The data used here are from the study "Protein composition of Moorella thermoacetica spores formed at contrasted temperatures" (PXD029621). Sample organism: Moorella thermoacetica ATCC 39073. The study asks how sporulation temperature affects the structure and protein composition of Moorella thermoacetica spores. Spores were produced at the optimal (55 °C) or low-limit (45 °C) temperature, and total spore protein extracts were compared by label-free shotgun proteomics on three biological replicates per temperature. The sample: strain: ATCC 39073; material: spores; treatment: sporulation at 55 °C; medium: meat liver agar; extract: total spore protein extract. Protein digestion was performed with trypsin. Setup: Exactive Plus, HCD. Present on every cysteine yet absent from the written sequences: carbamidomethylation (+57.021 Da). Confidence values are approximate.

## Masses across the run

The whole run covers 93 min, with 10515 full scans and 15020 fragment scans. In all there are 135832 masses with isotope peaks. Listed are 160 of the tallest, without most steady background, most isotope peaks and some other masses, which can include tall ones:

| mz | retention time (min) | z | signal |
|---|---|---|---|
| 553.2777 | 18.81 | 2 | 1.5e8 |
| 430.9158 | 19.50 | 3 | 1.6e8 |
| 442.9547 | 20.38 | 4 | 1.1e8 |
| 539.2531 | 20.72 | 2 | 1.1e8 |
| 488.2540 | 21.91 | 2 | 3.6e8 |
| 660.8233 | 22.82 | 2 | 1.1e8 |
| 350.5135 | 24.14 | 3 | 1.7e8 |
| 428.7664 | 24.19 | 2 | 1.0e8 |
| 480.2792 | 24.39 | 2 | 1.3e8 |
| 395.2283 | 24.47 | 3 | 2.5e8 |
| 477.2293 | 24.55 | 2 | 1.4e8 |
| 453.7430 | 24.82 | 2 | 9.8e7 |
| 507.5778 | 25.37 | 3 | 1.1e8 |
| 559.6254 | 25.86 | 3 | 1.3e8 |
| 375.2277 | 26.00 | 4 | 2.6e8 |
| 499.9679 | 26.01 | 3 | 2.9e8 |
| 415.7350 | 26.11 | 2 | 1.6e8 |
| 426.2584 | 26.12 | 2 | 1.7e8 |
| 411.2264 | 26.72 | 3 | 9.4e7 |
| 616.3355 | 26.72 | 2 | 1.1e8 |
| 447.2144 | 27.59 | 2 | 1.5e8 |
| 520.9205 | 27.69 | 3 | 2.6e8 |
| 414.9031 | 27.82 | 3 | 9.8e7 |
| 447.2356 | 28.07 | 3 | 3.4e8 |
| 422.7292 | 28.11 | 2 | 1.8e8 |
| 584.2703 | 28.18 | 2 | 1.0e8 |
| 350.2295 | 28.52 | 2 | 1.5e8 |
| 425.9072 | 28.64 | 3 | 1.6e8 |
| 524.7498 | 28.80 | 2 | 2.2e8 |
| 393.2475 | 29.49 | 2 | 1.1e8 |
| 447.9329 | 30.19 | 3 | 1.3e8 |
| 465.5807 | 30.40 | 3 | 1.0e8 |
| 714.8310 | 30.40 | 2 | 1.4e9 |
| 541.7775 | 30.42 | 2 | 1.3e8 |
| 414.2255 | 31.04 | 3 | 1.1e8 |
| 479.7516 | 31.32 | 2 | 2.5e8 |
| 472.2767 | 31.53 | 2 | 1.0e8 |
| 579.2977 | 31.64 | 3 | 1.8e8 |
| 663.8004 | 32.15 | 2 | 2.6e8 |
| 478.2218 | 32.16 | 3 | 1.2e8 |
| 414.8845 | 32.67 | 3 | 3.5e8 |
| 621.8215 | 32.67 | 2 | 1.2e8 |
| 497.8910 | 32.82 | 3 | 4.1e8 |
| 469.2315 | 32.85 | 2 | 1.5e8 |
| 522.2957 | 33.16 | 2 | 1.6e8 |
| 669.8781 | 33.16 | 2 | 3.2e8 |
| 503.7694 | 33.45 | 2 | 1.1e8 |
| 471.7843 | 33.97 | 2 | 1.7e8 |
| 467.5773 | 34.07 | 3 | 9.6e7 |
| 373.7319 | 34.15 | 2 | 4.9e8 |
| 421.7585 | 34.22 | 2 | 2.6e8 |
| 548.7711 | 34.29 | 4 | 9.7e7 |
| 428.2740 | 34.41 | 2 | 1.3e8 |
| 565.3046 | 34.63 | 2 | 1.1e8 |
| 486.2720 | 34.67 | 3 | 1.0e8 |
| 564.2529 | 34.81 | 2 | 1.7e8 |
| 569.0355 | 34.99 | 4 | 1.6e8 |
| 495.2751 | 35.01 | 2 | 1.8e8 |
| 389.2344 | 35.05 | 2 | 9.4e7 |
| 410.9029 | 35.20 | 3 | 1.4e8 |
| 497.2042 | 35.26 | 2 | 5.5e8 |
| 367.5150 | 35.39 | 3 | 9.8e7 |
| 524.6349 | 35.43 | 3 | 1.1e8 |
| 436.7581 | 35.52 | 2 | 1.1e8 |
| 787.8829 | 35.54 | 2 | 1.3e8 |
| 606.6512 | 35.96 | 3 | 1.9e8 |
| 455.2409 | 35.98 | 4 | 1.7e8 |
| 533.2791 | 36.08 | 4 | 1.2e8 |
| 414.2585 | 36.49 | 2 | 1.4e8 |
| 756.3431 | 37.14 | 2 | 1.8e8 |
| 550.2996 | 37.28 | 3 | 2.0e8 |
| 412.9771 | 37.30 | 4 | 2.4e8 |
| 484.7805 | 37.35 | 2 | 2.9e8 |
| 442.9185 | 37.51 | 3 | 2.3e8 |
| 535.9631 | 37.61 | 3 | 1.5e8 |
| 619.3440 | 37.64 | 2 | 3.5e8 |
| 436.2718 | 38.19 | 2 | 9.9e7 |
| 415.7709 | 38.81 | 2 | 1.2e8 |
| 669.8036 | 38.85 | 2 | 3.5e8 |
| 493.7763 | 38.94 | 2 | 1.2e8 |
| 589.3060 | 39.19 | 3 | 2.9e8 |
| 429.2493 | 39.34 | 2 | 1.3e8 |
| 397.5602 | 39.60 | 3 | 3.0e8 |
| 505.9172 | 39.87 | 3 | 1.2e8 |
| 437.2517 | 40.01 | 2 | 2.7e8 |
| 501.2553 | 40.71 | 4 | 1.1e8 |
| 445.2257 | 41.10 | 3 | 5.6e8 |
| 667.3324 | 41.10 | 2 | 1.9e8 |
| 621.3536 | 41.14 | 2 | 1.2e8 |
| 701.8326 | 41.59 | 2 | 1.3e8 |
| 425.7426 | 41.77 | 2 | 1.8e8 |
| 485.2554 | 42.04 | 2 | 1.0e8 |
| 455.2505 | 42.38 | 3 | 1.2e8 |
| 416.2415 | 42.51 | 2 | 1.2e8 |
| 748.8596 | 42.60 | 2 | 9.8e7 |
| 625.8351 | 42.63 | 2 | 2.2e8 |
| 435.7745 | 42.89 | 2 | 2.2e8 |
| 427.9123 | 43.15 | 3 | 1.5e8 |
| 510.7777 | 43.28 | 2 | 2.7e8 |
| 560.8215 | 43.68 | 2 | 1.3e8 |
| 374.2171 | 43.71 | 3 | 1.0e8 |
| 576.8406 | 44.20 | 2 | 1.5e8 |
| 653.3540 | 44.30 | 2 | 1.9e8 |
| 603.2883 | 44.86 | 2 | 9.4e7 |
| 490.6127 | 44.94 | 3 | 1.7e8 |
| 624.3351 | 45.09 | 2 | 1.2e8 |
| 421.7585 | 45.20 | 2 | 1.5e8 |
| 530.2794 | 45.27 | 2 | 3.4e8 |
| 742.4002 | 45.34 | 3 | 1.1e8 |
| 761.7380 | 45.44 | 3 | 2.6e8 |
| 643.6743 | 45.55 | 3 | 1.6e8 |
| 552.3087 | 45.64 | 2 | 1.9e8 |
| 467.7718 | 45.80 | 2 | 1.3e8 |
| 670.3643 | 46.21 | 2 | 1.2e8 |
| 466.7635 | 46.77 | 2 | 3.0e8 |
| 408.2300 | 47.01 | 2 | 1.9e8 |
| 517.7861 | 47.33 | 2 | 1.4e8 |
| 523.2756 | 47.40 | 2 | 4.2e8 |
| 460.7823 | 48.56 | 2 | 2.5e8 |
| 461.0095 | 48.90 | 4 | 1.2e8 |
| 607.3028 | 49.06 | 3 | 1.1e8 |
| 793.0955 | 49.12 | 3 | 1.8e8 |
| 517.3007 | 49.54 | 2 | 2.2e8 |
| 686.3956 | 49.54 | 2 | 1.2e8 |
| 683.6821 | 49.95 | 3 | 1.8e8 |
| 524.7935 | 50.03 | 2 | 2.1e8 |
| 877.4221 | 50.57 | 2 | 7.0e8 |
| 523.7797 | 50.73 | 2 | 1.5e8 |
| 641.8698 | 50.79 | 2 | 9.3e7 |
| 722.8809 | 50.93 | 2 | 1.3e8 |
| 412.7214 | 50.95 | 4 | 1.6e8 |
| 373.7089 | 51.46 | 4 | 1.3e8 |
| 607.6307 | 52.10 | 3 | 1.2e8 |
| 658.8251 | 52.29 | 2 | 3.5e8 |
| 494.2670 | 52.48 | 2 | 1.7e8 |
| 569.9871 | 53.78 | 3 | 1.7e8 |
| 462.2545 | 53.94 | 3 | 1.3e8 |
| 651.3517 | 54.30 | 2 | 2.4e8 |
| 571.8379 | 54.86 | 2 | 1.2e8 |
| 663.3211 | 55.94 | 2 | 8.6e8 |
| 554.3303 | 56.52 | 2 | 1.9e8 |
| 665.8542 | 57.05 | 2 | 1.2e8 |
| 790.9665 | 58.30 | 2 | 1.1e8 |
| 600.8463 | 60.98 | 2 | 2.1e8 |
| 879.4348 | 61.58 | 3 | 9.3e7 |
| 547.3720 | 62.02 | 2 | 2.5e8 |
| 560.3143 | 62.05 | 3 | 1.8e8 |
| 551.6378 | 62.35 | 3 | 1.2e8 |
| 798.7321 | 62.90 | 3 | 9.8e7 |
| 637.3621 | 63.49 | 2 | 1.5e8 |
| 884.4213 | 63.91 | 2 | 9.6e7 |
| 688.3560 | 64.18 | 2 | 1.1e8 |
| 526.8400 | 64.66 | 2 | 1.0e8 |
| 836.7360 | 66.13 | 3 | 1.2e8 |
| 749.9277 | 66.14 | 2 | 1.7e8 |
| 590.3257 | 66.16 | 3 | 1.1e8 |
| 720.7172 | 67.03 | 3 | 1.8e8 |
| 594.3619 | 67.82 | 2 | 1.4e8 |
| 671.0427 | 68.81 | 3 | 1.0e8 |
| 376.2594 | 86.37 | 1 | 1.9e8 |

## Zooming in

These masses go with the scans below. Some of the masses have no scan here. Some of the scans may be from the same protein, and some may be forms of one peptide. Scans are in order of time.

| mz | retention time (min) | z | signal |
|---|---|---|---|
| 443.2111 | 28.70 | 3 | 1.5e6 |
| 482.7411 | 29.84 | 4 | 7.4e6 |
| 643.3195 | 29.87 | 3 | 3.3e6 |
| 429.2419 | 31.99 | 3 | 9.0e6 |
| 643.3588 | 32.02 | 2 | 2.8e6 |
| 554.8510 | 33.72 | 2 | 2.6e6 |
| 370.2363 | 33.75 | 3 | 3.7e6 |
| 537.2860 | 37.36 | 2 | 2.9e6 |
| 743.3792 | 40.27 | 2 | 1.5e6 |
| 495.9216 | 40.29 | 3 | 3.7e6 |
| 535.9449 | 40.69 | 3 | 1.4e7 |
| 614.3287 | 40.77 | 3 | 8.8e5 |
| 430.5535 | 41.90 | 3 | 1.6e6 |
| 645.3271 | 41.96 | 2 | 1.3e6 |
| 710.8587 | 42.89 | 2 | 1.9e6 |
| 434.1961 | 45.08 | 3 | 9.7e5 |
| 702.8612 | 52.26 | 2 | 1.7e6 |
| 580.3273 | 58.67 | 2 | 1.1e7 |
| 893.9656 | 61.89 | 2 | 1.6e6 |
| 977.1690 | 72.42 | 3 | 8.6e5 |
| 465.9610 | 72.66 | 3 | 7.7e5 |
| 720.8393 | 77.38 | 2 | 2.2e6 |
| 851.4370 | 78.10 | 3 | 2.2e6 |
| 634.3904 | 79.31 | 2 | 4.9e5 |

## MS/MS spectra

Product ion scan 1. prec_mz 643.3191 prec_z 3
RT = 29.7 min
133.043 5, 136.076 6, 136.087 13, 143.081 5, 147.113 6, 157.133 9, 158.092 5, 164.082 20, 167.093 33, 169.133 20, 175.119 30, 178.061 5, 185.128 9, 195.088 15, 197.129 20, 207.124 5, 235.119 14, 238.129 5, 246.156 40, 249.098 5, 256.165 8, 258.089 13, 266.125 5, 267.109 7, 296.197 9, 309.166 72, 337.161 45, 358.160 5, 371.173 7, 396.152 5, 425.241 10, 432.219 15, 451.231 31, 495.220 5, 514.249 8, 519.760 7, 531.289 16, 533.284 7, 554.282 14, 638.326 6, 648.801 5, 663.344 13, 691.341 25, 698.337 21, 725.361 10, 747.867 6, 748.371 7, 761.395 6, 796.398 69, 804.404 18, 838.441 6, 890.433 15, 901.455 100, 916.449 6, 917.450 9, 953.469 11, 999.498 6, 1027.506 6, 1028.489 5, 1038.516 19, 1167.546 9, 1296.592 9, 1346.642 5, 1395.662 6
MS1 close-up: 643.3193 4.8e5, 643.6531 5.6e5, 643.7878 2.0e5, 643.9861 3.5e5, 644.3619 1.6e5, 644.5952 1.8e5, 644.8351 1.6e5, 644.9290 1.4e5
Likeliest peptide: AAGHPVVEEHPCLVGEAR
Confidence: 99%
Protein: NAD-dependent epimerase/dehydratase (Moth_1589, Q2RI44)
Peak assignments: 133.043 imm. C(cam); 143.081 b2; 158.092 y1-NH3; 167.093 internal-GH-CO; 169.133 internal-PV-CO; 175.119 y1; 195.088 internal-GH; 197.129 internal-PV; 207.124 internal-HP-CO; 235.119 internal-HP; 246.156 y2; 249.098 internal-EH-H2O; 258.089 internal-PC; 266.125 internal-AGH; 267.109 internal-EH; 296.197 internal-PVV; 309.166 a4; 337.161 b4; 358.160 internal-VEE; 371.173 internal-PCL; 396.152 internal-EEH; 425.241 internal-PVVE; 432.219 y4; 451.231 y8^2; 495.220 internal-VEEH; 514.249 b10^2; 519.760 y9^2; 531.289 y5; 533.284 b6; 554.282 internal-PVVEE; 648.801 y11^2; 691.341 internal-PVVEEH; 698.337 y12^2; 747.867 y13^2; 748.371 y13^2 isotope; 761.395 b8; 796.398 y14^2; 804.404 y7; 890.433 b9; 901.455 y8; 999.498 a10; 1027.506 b10; 1038.516 y9; 1167.546 y10; 1296.592 y11; 1395.662 y12

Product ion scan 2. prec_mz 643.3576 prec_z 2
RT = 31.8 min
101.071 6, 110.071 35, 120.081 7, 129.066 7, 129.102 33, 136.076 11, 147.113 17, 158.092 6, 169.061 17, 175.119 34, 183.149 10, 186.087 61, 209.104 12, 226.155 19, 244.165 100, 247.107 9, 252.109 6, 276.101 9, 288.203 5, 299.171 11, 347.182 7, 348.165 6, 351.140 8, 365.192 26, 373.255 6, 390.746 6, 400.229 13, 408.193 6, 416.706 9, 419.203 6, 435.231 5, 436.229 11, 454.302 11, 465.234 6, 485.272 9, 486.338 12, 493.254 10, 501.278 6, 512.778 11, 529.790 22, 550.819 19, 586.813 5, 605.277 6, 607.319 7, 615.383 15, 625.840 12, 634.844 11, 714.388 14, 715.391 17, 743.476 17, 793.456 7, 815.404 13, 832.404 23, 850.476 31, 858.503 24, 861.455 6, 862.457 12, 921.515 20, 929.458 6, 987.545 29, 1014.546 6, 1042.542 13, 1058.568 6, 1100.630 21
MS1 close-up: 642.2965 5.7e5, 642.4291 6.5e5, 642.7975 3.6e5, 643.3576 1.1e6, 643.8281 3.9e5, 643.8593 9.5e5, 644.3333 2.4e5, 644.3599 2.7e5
Likeliest peptide: GQLEDKELVVR
Confidence: 99%
Protein: NAD-dependent epimerase/dehydratase (Moth_1589, Q2RI44)
Peak assignments: 101.071 imm. Q; 158.092 a2; 169.061 b2-NH3; 175.119 y1; 186.087 b2; 299.171 b3; 373.255 y3; 485.272 y8-H2O^2; 486.338 y4; 550.819 y9^2; 615.383 y5; 634.844 p-NH3^2; 743.476 y6; 858.503 y7; 987.545 y8; 1100.630 y9
Further peaks fit a co-eluting peptide: AGM[Oxidation]M[Oxidation]FGGVTPGAR, 2+, precursor 642.30. Ions: 129.066 b2; 276.101 b3; 400.229 y4; 501.278 y5; 714.388 y8; 861.455 y9

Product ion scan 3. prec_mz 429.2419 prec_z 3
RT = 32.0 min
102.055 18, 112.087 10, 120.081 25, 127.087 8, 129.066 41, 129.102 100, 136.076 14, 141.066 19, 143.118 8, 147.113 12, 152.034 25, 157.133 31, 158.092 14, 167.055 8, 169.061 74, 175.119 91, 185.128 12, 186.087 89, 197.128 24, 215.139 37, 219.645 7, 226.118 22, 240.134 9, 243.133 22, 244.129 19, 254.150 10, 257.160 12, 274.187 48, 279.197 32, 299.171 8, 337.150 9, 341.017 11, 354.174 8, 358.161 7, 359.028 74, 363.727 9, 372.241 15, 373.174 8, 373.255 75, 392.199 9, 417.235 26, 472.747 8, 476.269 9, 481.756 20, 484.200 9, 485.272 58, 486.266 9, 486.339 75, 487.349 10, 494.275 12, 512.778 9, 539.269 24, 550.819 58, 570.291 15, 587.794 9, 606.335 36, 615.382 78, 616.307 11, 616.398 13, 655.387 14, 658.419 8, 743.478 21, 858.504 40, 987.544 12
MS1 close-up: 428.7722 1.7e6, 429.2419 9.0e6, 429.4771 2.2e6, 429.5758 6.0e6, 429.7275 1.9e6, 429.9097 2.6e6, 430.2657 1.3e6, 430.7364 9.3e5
The same neutral mass as scan 2, at another charge and at about the same time. The peaks in common include that scan's y1, y3, y4, y5, y6, y7, y8 and y9^2.
Likeliest peptide: GQLEDKELVVR
Confidence: 99%
Protein: NAD-dependent epimerase/dehydratase (Moth_1589, Q2RI44)
Peak assignments: 102.055 imm. E; 112.087 imm. R-NH3; 158.092 a2; 169.061 b2-NH3; 175.119 y1; 186.087 b2; 215.139 internal-LE-CO; 243.133 internal-LE; 244.129 internal-DK; 257.160 y2-NH3; 274.187 y2; 299.171 b3; 358.161 internal-LED; 363.727 y6-NH3^2; 372.241 y6^2; 373.174 internal-EDK; 373.255 y3; 485.272 y8-H2O^2; 486.339 y4; 494.275 y8^2; 550.819 y9^2; 606.335 y10-NH3^2; 615.382 y5; 743.478 y6; 858.504 y7; 987.544 y8

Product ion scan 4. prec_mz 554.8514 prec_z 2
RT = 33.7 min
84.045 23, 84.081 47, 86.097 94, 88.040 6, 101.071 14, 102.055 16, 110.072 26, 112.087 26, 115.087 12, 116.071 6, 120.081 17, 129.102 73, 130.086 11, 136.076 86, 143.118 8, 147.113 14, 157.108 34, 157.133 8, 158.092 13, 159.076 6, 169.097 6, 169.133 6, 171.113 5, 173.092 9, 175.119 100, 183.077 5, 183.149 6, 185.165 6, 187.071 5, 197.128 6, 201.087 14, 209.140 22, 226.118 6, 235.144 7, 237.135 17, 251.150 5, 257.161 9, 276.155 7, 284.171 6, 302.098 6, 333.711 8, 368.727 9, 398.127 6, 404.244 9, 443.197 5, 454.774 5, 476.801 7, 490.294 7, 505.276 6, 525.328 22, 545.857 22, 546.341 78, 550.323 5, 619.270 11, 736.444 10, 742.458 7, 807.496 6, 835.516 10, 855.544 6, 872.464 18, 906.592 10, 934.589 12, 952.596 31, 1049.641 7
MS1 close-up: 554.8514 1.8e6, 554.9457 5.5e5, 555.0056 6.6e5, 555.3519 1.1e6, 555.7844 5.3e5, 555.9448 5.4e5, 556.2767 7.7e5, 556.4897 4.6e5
Likeliest peptide: RPLLQQVVR
Confidence: 99%
Protein: Transcriptional regulator, XRE family (Moth_1627, Q2RI10)
Peak assignments: 84.045 imm. Q-NH3; 86.097 imm. L/I; 101.071 imm. Q; 112.087 imm. R-NH3; 157.108 y1-H2O; 158.092 y1-NH3; 175.119 y1; 237.135 b2-NH3; 257.161 y2-NH3; 368.727 b6^2; 476.801 y8^2; 546.341 p-NH3^2; 736.444 b6; 742.458 y6; 835.516 b7; 855.544 y7; 906.592 a8; 934.589 b8; 952.596 y8

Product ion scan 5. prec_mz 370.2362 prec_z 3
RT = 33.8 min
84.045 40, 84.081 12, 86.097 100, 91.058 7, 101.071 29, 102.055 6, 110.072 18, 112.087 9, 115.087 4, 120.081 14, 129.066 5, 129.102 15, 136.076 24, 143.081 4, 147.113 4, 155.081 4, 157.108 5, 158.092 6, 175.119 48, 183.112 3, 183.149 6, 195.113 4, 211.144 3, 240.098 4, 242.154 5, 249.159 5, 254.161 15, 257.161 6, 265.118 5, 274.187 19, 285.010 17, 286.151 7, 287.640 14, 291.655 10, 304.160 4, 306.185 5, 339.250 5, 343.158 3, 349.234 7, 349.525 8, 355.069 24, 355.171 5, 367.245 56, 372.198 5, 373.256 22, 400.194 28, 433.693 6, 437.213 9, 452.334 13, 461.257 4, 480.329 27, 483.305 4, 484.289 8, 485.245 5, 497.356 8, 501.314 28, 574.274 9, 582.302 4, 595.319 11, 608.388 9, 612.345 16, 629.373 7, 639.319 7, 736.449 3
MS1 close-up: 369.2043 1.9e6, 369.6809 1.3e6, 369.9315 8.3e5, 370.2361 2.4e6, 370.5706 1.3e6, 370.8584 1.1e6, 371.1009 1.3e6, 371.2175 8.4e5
Likeliest peptide: RPLLQQVVR
Confidence: 99%
Protein: Transcriptional regulator, XRE family (Moth_1627, Q2RI10)
Peak assignments: 84.045 imm. Q-NH3; 86.097 imm. L/I; 101.071 imm. Q; 112.087 imm. R-NH3; 157.108 y1-H2O; 158.092 y1-NH3; 175.119 y1; 183.149 internal-PL-CO; 211.144 internal-PL; 254.161 b2; 257.161 y2-NH3; 274.187 y2; 339.250 a3; 349.234 b3-H2O; 367.245 b3; 373.256 y3; 452.334 a4; 480.329 b4; 483.305 y4-H2O; 484.289 y4-NH3; 501.314 y4; 608.388 b5; 612.345 y5-NH3; 629.373 y5; 736.449 b6

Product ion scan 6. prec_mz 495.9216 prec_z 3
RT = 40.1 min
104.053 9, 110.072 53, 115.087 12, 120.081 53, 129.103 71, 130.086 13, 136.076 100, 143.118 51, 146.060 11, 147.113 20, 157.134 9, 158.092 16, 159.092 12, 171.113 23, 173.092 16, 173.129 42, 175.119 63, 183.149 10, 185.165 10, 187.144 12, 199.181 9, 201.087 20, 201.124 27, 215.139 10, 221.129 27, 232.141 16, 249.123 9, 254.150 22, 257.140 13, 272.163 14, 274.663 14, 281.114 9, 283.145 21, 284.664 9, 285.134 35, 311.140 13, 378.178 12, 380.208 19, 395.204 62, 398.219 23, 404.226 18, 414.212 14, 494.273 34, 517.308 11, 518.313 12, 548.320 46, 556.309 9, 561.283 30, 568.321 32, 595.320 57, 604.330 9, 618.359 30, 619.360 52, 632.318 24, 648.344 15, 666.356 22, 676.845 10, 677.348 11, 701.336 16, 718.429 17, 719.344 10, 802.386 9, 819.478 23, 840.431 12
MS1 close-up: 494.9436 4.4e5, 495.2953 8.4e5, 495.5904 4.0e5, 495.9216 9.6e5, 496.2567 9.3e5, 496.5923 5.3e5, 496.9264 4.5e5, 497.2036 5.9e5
Likeliest peptide: HFIYASTATVYGR
Confidence: 99%
Protein: NAD-dependent epimerase/dehydratase (Moth_1589, Q2RI44)
Peak assignments: 110.072 imm. H; 120.081 imm. F; 136.076 imm. Y; 158.092 y1-NH3; 173.092 internal-TA; 173.129 internal-TV-CO; 175.119 y1; 201.124 internal-TV; 232.141 y2; 254.150 internal-ATV-H2O; 257.140 a2; 272.163 internal-ATV; 285.134 b2; 378.178 y3-NH3; 380.208 b3-H2O; 395.204 y3; 398.219 b3; 494.273 y4; 561.283 b4; 595.320 y5; 632.318 b5; 648.344 y6-H2O; 666.356 y6; 701.336 b6-H2O; 802.386 b7-H2O

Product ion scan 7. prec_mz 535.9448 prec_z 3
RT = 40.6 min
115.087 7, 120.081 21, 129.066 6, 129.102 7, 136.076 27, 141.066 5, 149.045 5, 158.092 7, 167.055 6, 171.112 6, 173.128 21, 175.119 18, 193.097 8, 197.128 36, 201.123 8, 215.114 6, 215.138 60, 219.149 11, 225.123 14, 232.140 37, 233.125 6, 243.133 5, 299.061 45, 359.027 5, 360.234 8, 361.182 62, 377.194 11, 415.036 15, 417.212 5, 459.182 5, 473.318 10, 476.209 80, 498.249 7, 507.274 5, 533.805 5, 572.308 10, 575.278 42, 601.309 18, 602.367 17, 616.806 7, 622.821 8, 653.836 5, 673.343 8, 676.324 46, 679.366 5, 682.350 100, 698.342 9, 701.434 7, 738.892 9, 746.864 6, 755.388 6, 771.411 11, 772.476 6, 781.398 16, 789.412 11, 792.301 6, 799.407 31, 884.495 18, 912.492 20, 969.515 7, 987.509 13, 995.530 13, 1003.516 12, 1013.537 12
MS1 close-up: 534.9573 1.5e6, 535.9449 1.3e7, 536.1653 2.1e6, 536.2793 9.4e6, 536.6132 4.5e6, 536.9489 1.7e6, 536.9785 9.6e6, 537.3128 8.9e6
Likeliest peptide: ELGYRPTLTVDEGR
Confidence: 99%
Protein: NAD-dependent epimerase/dehydratase (Moth_1589, Q2RI44)
Peak assignments: 136.076 imm. Y; 158.092 y1-NH3; 171.112 internal-LG; 173.128 internal-TV-CO; 175.119 y1; 201.123 internal-TV; 215.114 y2-NH3; 215.138 a2; 225.123 b2-H2O; 232.140 y2; 243.133 b2; 361.182 y3; 377.194 internal-GYR; 459.182 y4-NH3; 476.209 y4; 507.274 b9-H2O^2; 572.308 y10^2; 575.278 y5; 601.309 b5-H2O; 653.836 y11^2; 673.343 y12-H2O^2; 676.324 y6; 682.350 y12^2; 738.892 y13^2; 789.412 y7; 799.407 b7-H2O; 912.492 b8-H2O; 987.509 y9; 1013.537 b9-H2O

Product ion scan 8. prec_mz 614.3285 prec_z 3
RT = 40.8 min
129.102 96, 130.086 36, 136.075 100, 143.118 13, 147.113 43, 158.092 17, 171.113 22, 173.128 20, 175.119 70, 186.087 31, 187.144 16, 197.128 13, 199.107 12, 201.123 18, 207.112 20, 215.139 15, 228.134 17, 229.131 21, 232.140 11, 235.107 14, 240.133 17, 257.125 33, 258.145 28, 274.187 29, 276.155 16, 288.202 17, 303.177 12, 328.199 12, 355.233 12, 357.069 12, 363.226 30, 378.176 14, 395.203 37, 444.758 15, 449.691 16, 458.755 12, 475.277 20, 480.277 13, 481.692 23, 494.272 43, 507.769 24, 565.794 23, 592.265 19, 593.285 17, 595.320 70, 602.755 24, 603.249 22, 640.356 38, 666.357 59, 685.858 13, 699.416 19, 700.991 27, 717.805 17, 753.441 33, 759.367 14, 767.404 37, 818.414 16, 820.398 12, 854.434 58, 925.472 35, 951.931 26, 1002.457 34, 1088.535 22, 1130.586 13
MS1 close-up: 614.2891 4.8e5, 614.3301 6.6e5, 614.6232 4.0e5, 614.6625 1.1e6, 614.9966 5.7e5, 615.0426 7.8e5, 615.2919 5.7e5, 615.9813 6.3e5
Compared with scan 6, this peptide measures about 355.22 Da heavier. The peaks in common include scan 6's y1, y2, y3, y4, y5 and y6. Moved by the same mass: that scan's b2 to 640.356 (b6 here), b3 to 753.441 (b7 here).
Likeliest peptide: AGVKHFIYASTATVYGR
Confidence: 99%
Protein: NAD-dependent epimerase/dehydratase (Moth_1589, Q2RI44)
Peak assignments: 136.075 imm. Y; 158.092 y1-NH3; 173.128 internal-TV-CO; 175.119 y1; 201.123 internal-TV; 207.112 internal-YA-CO; 228.134 b3; 232.140 y2; 235.107 internal-YA; 378.176 y3-NH3; 395.203 y3; 458.755 b8^2; 475.277 b5-H2O; 494.272 y4; 595.320 y5; 640.356 b6; 666.357 y6; 753.441 b7; 767.404 y7; 854.434 y8; 925.472 y9; 1088.535 y10

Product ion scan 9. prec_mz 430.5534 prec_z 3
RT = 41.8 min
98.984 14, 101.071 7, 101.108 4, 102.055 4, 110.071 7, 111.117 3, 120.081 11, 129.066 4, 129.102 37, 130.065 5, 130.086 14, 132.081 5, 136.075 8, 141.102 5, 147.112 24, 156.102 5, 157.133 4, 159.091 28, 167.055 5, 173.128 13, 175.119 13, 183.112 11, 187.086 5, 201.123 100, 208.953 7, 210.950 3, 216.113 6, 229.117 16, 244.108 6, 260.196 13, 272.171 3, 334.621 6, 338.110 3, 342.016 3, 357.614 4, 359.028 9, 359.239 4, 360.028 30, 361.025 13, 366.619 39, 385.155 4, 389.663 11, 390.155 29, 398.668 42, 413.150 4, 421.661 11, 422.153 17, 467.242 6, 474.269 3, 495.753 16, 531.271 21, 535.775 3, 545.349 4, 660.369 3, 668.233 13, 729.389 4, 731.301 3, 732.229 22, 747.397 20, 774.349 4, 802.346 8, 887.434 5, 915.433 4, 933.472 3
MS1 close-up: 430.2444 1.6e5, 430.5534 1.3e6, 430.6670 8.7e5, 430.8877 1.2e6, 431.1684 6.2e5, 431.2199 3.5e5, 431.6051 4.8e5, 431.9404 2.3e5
Likeliest peptide: DLAGWSDREIK
Confidence: 99%
Protein: Transcriptional regulator, XRE family (Moth_1627, Q2RI10)
Peak assignments: 101.108 imm. K; 102.055 imm. E; 129.102 y1-H2O; 130.086 y1-NH3; 147.112 y1; 159.091 imm. W; 201.123 a2; 229.117 b2; 260.196 y2; 467.242 y7^2; 495.753 y8^2; 531.271 y9^2; 660.369 y5; 729.389 y6-H2O; 747.397 y6; 933.472 y7

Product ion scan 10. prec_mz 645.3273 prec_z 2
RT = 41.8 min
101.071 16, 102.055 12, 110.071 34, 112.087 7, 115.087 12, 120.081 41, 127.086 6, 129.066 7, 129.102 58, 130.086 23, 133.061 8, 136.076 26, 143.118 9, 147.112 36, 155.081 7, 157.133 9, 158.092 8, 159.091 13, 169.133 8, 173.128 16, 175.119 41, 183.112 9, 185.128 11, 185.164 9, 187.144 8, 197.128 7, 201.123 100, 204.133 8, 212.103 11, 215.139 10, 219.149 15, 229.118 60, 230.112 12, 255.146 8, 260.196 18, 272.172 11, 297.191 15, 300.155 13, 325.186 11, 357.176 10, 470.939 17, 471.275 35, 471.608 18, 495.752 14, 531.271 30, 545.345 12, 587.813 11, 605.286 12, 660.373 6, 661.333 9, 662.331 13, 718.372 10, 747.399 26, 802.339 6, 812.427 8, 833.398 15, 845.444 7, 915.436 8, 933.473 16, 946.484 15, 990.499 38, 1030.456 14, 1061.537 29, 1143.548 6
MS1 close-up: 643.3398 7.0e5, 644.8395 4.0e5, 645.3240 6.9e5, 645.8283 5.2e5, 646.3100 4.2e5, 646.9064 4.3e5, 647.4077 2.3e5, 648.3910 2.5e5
The same neutral mass as scan 9, in a different charge state and at about the same time. The peaks in common include scan 9's b2, y1, y2, y6, y7, y8^2 and y9^2.
Likeliest peptide: DLAGWSDREIK
Confidence: 99%
Protein: Transcriptional regulator, XRE family (Moth_1627, Q2RI10)
Peak assignments: 102.055 imm. E; 112.087 imm. R-NH3; 129.102 y1-H2O; 130.086 y1-NH3; 147.112 y1; 157.133 internal-LA-CO; 159.091 imm. W; 185.128 internal-LA; 201.123 a2; 229.118 b2; 260.196 y2; 300.155 b3; 357.176 b4; 495.752 y8^2; 531.271 y9^2; 545.345 y4; 587.813 y10^2; 747.399 y6; 933.473 y7; 990.499 y8; 1030.456 b9; 1061.537 y9; 1143.548 b10
Further peaks fit a co-eluting peptide: AGTIIDIGGQDTK, 2+, precursor 644.84. Ions: 129.066 b2; 230.112 b3; 605.286 y6; 718.372 y7; 833.398 y8; 946.484 y9

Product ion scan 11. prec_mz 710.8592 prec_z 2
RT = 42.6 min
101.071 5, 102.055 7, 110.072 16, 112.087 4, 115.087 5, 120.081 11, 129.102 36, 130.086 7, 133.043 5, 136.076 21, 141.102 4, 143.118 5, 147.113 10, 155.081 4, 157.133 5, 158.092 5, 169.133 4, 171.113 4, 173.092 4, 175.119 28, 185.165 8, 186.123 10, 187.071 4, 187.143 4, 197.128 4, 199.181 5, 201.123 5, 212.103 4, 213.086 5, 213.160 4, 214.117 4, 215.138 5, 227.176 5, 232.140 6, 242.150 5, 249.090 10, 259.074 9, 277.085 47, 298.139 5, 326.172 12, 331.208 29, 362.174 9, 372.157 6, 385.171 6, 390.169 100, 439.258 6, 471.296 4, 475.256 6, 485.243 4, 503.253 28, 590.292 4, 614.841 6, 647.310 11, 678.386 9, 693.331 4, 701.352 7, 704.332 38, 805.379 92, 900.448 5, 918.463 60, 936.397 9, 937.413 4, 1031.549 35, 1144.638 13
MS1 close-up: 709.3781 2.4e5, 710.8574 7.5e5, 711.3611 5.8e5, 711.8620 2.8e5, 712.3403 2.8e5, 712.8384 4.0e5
Likeliest peptide: M[Oxidation]ELLITGGSGDVGR
Confidence: 70%
Alternatives: M[Oxidation]EILITGGSGDVGR (prob. 30%)
These differ only by I and L, which have the same mass.
Protein: NAD-dependent epimerase/dehydratase (Moth_1589, Q2RI44)
Peak assignments under the best match: 102.055 imm. E; 112.087 imm. R-NH3; 158.092 y1-NH3; 175.119 y1; 187.143 internal-IT-CO; 197.128 internal-IT-H2O; 199.181 internal-LL-CO; 213.086 b2-CH4SO; 215.138 internal-IT; 227.176 internal-LL; 232.140 y2; 249.090 a2; 259.074 b2-H2O; 277.085 b2; 326.172 b3-CH4SO; 331.208 y3; 362.174 a3; 372.157 b3-H2O; 390.169 b3; 439.258 b4-CH4SO; 475.256 a4; 485.243 b4-H2O; 503.253 b4; 590.292 y6; 647.310 y7; 704.332 y8; 805.379 y9; 900.448 b9-H2O; 918.463 b9; 1031.549 y11; 1144.638 y12

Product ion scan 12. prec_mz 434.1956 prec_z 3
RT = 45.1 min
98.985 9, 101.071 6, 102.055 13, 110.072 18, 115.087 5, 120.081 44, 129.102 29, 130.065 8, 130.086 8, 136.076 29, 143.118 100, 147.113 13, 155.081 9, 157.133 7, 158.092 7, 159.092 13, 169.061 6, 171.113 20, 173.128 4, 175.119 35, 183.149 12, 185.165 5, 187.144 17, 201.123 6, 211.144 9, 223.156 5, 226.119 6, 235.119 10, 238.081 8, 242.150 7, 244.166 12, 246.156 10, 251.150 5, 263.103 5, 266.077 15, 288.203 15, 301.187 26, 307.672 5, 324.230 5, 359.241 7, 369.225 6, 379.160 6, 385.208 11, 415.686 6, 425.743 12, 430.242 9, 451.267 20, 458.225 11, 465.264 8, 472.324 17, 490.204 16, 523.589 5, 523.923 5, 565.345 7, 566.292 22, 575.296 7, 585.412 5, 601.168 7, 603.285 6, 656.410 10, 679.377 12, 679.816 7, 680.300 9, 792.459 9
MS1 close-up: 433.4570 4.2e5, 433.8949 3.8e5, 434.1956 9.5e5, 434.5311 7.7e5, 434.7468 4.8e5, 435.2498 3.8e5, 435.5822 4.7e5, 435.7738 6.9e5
Likeliest peptide: not identified

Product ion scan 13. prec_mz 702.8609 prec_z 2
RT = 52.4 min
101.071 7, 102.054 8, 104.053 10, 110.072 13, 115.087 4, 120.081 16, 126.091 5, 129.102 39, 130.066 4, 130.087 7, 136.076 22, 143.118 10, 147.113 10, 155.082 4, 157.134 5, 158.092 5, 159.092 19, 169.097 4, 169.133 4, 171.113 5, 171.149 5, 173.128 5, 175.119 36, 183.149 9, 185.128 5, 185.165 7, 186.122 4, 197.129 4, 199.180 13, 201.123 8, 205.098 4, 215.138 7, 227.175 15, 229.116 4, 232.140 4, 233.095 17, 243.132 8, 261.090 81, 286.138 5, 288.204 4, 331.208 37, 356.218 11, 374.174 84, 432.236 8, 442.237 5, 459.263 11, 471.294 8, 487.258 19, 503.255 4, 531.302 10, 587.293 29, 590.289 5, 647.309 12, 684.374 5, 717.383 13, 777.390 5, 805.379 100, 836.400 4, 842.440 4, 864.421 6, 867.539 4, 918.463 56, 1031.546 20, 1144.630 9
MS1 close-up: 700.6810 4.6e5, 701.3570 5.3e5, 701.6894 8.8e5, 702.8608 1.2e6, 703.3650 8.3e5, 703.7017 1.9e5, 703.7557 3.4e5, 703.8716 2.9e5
Likeliest peptide: MELLITGGSGDVGR
Confidence: 70%
Alternatives: MEILITGGSGDVGR (prob. 30%)
These differ only by I and L, which have the same mass.
Protein: NAD-dependent epimerase/dehydratase (Moth_1589, Q2RI44)
Peak assignments under the best match: 102.054 imm. E; 104.053 imm. M; 158.092 y1-NH3; 175.119 y1; 197.129 internal-IT-H2O; 199.180 internal-LL-CO; 215.138 internal-IT; 227.175 internal-LL; 232.140 y2; 233.095 a2; 243.132 internal-EL; 261.090 b2; 331.208 y3; 356.218 internal-ELL; 374.174 b3; 459.263 a4; 487.258 b4; 503.255 y5; 590.289 y6; 647.309 y7; 805.379 y9; 918.463 y10; 1031.546 y11; 1144.630 y12

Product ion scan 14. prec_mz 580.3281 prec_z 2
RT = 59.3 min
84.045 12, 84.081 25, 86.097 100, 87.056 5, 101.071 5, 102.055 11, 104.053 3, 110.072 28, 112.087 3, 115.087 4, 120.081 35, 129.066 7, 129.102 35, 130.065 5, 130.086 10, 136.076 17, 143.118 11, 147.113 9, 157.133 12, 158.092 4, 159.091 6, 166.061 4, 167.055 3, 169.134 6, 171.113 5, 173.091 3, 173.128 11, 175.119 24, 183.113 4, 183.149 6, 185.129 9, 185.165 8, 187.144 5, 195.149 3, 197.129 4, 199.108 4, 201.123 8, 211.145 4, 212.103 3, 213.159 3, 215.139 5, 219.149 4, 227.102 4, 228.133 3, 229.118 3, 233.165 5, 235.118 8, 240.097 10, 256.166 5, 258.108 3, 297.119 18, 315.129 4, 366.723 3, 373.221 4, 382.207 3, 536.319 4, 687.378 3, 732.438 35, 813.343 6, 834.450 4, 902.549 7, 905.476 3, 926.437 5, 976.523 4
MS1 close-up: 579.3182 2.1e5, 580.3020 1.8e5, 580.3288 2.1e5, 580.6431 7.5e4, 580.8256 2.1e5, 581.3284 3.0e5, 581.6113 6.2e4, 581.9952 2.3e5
Likeliest peptide: EQGLPVTIFR
Confidence: 98%
Protein: NAD-dependent epimerase/dehydratase (Moth_1589, Q2RI44)
Peak assignments: 84.045 imm. E-H2O; 86.097 imm. L/I; 101.071 imm. Q; 102.055 a1; 112.087 imm. R-NH3; 120.081 imm. F; 143.118 internal-GL-CO; 158.092 y1-NH3; 169.134 internal-PV-CO; 171.113 internal-GL; 173.128 internal-VT-CO; 175.119 y1; 183.113 internal-VT-H2O; 183.149 internal-LP-CO; 187.144 internal-TI-CO; 197.129 internal-PV; 201.123 internal-VT; 211.145 internal-LP; 215.139 internal-TI; 240.097 b2-H2O; 258.108 b2; 297.119 b3-H2O; 315.129 b3; 366.723 y6^2; 536.319 y4; 732.438 y6; 902.549 y8

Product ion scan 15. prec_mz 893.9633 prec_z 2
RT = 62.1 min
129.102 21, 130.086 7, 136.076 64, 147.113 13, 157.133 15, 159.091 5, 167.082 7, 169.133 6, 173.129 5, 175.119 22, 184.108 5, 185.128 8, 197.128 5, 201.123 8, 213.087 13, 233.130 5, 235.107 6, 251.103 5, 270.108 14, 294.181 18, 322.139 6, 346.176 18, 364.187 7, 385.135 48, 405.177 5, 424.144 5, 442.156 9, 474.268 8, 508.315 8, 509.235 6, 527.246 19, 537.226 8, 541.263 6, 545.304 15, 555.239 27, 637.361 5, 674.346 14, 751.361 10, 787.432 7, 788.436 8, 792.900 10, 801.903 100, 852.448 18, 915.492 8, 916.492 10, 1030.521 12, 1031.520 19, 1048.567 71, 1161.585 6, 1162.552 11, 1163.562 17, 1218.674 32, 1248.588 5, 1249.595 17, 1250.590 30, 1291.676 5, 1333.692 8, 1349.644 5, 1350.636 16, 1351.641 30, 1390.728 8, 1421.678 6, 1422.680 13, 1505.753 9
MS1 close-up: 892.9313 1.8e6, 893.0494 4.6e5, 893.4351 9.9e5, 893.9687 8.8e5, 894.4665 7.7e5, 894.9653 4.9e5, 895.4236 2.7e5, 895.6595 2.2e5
Likeliest peptide: ALPN[Deamidated]GDGLPVSQETLFK
Confidence: 99%
Protein: NAD-dependent epimerase/dehydratase (Moth_1589, Q2RI44)
Peak assignments: 129.102 y1-H2O; 130.086 y1-NH3; 147.113 y1; 157.133 a2; 185.128 b2; 270.108 internal-PN[Deamidated]G; 294.181 y2; 385.135 internal-PN[Deamidated]GD; 442.156 internal-PN[Deamidated]GDG; 508.315 y4; 541.263 internal-PVSQE; 555.239 internal-PN[Deamidated]GDGL; 637.361 y5; 792.900 y15-H2O^2; 801.903 y15^2; 852.448 y7; 1048.567 y9; 1218.674 y11; 1333.692 y12; 1390.728 y13; 1505.753 y14

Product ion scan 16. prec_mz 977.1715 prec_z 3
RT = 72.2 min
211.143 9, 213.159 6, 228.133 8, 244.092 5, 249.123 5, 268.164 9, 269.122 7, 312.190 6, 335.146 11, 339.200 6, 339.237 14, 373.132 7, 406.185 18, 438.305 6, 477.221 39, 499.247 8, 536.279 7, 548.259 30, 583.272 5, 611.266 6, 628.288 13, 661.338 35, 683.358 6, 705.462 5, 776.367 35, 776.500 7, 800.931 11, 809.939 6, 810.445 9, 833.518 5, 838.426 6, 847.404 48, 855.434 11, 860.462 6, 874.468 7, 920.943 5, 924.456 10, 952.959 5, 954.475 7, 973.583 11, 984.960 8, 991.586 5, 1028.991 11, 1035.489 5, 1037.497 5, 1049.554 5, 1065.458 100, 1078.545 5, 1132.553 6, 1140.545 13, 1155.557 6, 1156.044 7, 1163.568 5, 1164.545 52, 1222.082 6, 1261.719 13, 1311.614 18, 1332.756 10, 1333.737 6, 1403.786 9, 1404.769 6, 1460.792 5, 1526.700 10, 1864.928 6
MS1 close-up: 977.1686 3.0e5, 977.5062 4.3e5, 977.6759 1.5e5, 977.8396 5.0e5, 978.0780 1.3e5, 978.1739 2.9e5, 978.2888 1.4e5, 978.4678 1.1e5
Likeliest peptide: AALNEEPIKVPVAAGGTFVSMADLAAACR
Confidence: 99%
Protein: NAD-dependent epimerase/dehydratase (Moth_1589, Q2RI44)
Peak assignments: 211.143 internal-PI; 228.133 internal-LN; 244.092 internal-NE; 249.123 internal-TF; 268.164 internal-PVA; 335.146 y2; 339.200 internal-PVAA; 339.237 internal-PIK; 373.132 internal-NEE; 406.185 y3; 438.305 internal-PIKV; 477.221 y4; 499.247 b5; 548.259 y5; 611.266 b6-NH3; 628.288 b6; 661.338 y6; 776.367 y7; 800.931 b17-H2O^2; 809.939 b17^2; 810.445 b17^2 isotope; 838.426 b8; 847.404 y8; 874.468 b18-H2O^2; 1164.545 y11; 1261.719 b12; 1311.614 y12; 1332.756 b13; 1403.786 b14; 1460.792 b15; 1526.700 y15

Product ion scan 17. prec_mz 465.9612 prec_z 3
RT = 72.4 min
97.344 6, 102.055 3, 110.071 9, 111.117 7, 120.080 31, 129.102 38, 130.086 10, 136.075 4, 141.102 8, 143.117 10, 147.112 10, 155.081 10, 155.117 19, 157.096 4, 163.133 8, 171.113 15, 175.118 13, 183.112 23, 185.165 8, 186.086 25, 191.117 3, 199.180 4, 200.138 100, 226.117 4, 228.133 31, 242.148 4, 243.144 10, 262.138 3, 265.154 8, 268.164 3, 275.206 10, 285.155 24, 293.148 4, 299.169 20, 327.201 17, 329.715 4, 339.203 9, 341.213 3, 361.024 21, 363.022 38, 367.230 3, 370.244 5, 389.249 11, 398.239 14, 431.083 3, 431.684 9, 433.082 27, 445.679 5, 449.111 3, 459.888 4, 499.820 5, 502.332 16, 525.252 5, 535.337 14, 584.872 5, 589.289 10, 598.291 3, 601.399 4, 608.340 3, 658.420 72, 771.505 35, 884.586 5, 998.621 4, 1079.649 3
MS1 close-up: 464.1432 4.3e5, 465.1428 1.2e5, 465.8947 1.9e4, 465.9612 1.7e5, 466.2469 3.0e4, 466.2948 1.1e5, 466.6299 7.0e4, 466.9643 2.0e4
Likeliest peptide: NLVANLIGVLNKK
Confidence: 99%
Protein: Transcriptional regulator, XRE family (Moth_1627, Q2RI10)
Peak assignments: 129.102 y1-H2O; 130.086 y1-NH3; 143.117 internal-VA-CO; 147.112 y1; 157.096 internal-GV; 171.113 internal-VA; 186.086 internal-AN; 200.138 a2; 228.133 b2; 243.144 internal-NK; 275.206 y2; 285.155 internal-VAN; 299.169 internal-ANL; 327.201 b3; 329.715 y6^2; 370.244 a4; 389.249 y3; 398.239 b4; 499.820 y9^2; 502.332 y4; 535.337 y10^2; 584.872 y11^2; 601.399 y5; 608.340 b6-NH3; 658.420 y6; 771.505 y7; 884.586 y8

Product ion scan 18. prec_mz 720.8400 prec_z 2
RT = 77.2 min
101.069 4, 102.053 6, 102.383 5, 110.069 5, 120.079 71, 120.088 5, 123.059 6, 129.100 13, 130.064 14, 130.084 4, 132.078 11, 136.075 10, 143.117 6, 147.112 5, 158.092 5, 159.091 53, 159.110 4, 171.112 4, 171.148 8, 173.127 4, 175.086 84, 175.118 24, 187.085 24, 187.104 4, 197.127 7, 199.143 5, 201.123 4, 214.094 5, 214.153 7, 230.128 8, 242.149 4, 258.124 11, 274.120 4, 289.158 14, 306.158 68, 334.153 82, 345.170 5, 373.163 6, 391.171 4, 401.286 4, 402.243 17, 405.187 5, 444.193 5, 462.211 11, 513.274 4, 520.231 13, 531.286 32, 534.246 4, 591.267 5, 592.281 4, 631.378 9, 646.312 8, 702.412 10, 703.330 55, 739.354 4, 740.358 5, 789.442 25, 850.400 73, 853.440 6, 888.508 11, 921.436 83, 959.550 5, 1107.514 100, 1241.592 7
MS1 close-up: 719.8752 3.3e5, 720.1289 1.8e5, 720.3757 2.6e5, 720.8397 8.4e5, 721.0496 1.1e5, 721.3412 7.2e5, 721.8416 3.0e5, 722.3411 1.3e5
Likeliest peptide: FWWAFGDEIGGR
Confidence: 99%
Protein: NAD-dependent epimerase/dehydratase (Moth_1589, Q2RI44)
Peak assignments: 102.053 imm. E; 120.079 imm. F; 143.117 internal-IG-CO; 158.092 y1-NH3; 159.091 imm. W; 171.112 internal-IG; 175.118 y1; 230.128 internal-WA-CO; 258.124 internal-WA; 289.158 y3; 306.158 a2; 334.153 b2; 345.170 internal-WW-CO; 373.163 internal-WW; 402.243 y4; 405.187 internal-WAF; 462.211 internal-WAFG; 513.274 y5-H2O; 520.231 b3; 531.286 y5; 591.267 b4; 646.312 y6; 703.330 y7; 850.400 y8; 921.436 y9; 1107.514 y10

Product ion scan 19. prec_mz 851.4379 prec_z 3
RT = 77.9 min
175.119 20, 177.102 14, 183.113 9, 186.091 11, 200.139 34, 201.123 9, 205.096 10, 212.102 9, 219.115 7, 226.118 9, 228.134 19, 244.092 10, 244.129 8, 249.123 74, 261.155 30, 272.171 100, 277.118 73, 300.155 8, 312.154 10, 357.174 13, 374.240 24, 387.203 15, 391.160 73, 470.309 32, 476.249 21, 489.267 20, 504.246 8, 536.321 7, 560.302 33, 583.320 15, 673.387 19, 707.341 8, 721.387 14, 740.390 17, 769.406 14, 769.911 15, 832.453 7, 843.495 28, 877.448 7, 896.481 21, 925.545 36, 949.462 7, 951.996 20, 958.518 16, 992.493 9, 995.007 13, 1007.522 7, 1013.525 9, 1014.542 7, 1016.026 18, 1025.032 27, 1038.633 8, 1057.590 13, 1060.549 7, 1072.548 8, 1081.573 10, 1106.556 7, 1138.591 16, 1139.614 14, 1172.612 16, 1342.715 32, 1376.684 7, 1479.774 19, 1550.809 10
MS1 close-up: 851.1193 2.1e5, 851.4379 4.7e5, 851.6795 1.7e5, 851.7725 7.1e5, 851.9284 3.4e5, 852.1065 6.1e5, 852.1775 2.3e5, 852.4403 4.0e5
Likeliest peptide: FENIEQGALAHGIDVDGLIADLNK
Confidence: 99%
Protein: DUF1858 domain-containing protein (Moth_2496, Q2RFL1)
Peak assignments: 200.139 internal-NI-CO; 228.134 internal-NI; 244.092 internal-EN; 244.129 y2-NH3; 249.123 a2; 261.155 y2; 277.118 b2; 300.155 internal-IAD; 357.174 internal-ENI; 374.240 y3; 391.160 b3; 476.249 a4; 489.267 y4; 504.246 b4; 560.302 y5; 673.387 y6; 721.387 y21^3; 740.390 y14^2; 832.453 y16^2; 843.495 y8; 896.481 y18^2; 951.996 y19-NH3^2; 958.518 y9; 1016.026 y20-H2O^2; 1025.032 y20^2; 1057.590 y10; 1081.573 y21^2; 1138.591 y22^2; 1172.612 y11; 1342.715 y13; 1479.774 y14; 1550.809 y15

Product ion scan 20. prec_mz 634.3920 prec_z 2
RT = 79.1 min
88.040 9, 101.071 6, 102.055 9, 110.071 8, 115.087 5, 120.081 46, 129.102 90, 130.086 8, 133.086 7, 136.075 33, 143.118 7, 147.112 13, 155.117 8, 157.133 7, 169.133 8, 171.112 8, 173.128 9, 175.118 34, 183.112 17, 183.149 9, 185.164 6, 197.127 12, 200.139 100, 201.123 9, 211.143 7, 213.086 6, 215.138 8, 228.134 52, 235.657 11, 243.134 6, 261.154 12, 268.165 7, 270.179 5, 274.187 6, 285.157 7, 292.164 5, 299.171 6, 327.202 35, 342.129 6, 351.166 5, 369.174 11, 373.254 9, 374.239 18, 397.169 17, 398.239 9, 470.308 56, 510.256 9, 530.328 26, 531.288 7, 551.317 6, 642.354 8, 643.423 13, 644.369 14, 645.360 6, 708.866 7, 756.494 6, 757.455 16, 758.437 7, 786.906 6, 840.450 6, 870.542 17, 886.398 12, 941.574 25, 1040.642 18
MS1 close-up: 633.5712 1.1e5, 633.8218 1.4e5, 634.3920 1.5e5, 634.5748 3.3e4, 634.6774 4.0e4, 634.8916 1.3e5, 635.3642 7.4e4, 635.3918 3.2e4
Compared with scan 17, the neutral mass is about 128.09 Da lighter. Recurring here: scan 17's b2, b3, b4 and y1. Moved by the same mass: that scan's y3 to 261.154 (y2 here), y4 to 374.239 (y3 here), y6 to 530.328 (y5 here), y8 to 756.494 (y7 here).
Likeliest peptide: NLVANLIGVLNK
Confidence: 99%
Protein: Transcriptional regulator, XRE family (Moth_1627, Q2RI10)
Peak assignments: 129.102 y1-H2O; 130.086 y1-NH3; 147.112 y1; 200.139 a2; 228.134 b2; 261.154 y2; 270.179 internal-IGV; 285.157 internal-VAN; 299.171 internal-ANL; 327.202 b3; 374.239 y3; 398.239 b4; 530.328 y5; 756.494 y7; 870.542 y8; 941.574 y9; 1040.642 y10

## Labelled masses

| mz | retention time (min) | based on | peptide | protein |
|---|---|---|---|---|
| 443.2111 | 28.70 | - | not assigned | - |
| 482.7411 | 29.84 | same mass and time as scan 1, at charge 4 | AAGHPVVEEHPCLVGEAR | NAD-dependent epimerase/dehydratase (Q2RI44) |
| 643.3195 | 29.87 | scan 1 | AAGHPVVEEHPCLVGEAR | NAD-dependent epimerase/dehydratase (Q2RI44) |
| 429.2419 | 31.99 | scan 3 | GQLEDKELVVR | NAD-dependent epimerase/dehydratase (Q2RI44) |
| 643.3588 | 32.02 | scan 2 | GQLEDKELVVR | NAD-dependent epimerase/dehydratase (Q2RI44) |
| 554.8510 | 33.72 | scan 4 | RPLLQQVVR | Transcriptional regulator, XRE family (Q2RI10) |
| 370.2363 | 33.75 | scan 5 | RPLLQQVVR | Transcriptional regulator, XRE family (Q2RI10) |
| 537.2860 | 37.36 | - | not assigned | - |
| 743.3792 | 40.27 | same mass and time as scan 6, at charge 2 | HFIYASTATVYGR | NAD-dependent epimerase/dehydratase (Q2RI44) |
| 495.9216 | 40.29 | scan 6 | HFIYASTATVYGR | NAD-dependent epimerase/dehydratase (Q2RI44) |
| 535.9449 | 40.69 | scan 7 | ELGYRPTLTVDEGR | NAD-dependent epimerase/dehydratase (Q2RI44) |
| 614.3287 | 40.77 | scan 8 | AGVKHFIYASTATVYGR | NAD-dependent epimerase/dehydratase (Q2RI44) |
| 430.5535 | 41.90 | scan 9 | DLAGWSDREIK | Transcriptional regulator, XRE family (Q2RI10) |
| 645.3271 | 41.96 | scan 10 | DLAGWSDREIK | Transcriptional regulator, XRE family (Q2RI10) |
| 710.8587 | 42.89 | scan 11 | M[Oxidation]ELLITGGSGDVGR (I or L uncertain) | NAD-dependent epimerase/dehydratase (Q2RI44) |
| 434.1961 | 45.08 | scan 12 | not assigned | - |
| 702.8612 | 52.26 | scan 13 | MELLITGGSGDVGR (I or L uncertain) | NAD-dependent epimerase/dehydratase (Q2RI44) |
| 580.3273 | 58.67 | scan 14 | EQGLPVTIFR | NAD-dependent epimerase/dehydratase (Q2RI44) |
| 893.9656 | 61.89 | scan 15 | ALPN[Deamidated]GDGLPVSQETLFK | NAD-dependent epimerase/dehydratase (Q2RI44) |
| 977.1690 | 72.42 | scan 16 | AALNEEPIKVPVAAGGTFVSMADLAAACR | NAD-dependent epimerase/dehydratase (Q2RI44) |
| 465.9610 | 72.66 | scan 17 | NLVANLIGVLNKK | Transcriptional regulator, XRE family (Q2RI10) |
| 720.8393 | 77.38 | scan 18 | FWWAFGDEIGGR | NAD-dependent epimerase/dehydratase (Q2RI44) |
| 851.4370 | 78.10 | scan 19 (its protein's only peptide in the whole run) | FENIEQGALAHGIDVDGLIADLNK | DUF1858 domain-containing protein (Q2RFL1) (rests on one peptide) |
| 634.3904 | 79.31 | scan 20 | NLVANLIGVLNK | Transcriptional regulator, XRE family (Q2RI10) |

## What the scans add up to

- Scans 1, 2, 3, 6, 7, 8, 11, 13, 14, 15, 16 and 18: 10 peptides of NAD-dependent epimerase/dehydratase (Moth_1589, Q2RI44). These scans cover residues 1-14, 33-60, 100-134, 155-176, 184-212 and 279-292 of its 313 residues.
- Scans 4, 5, 9, 10, 17 and 20: 4 peptides of Transcriptional regulator, XRE family (Moth_1627, Q2RI10). These scans cover residues 223-242 and 282-294 of its 300 residues.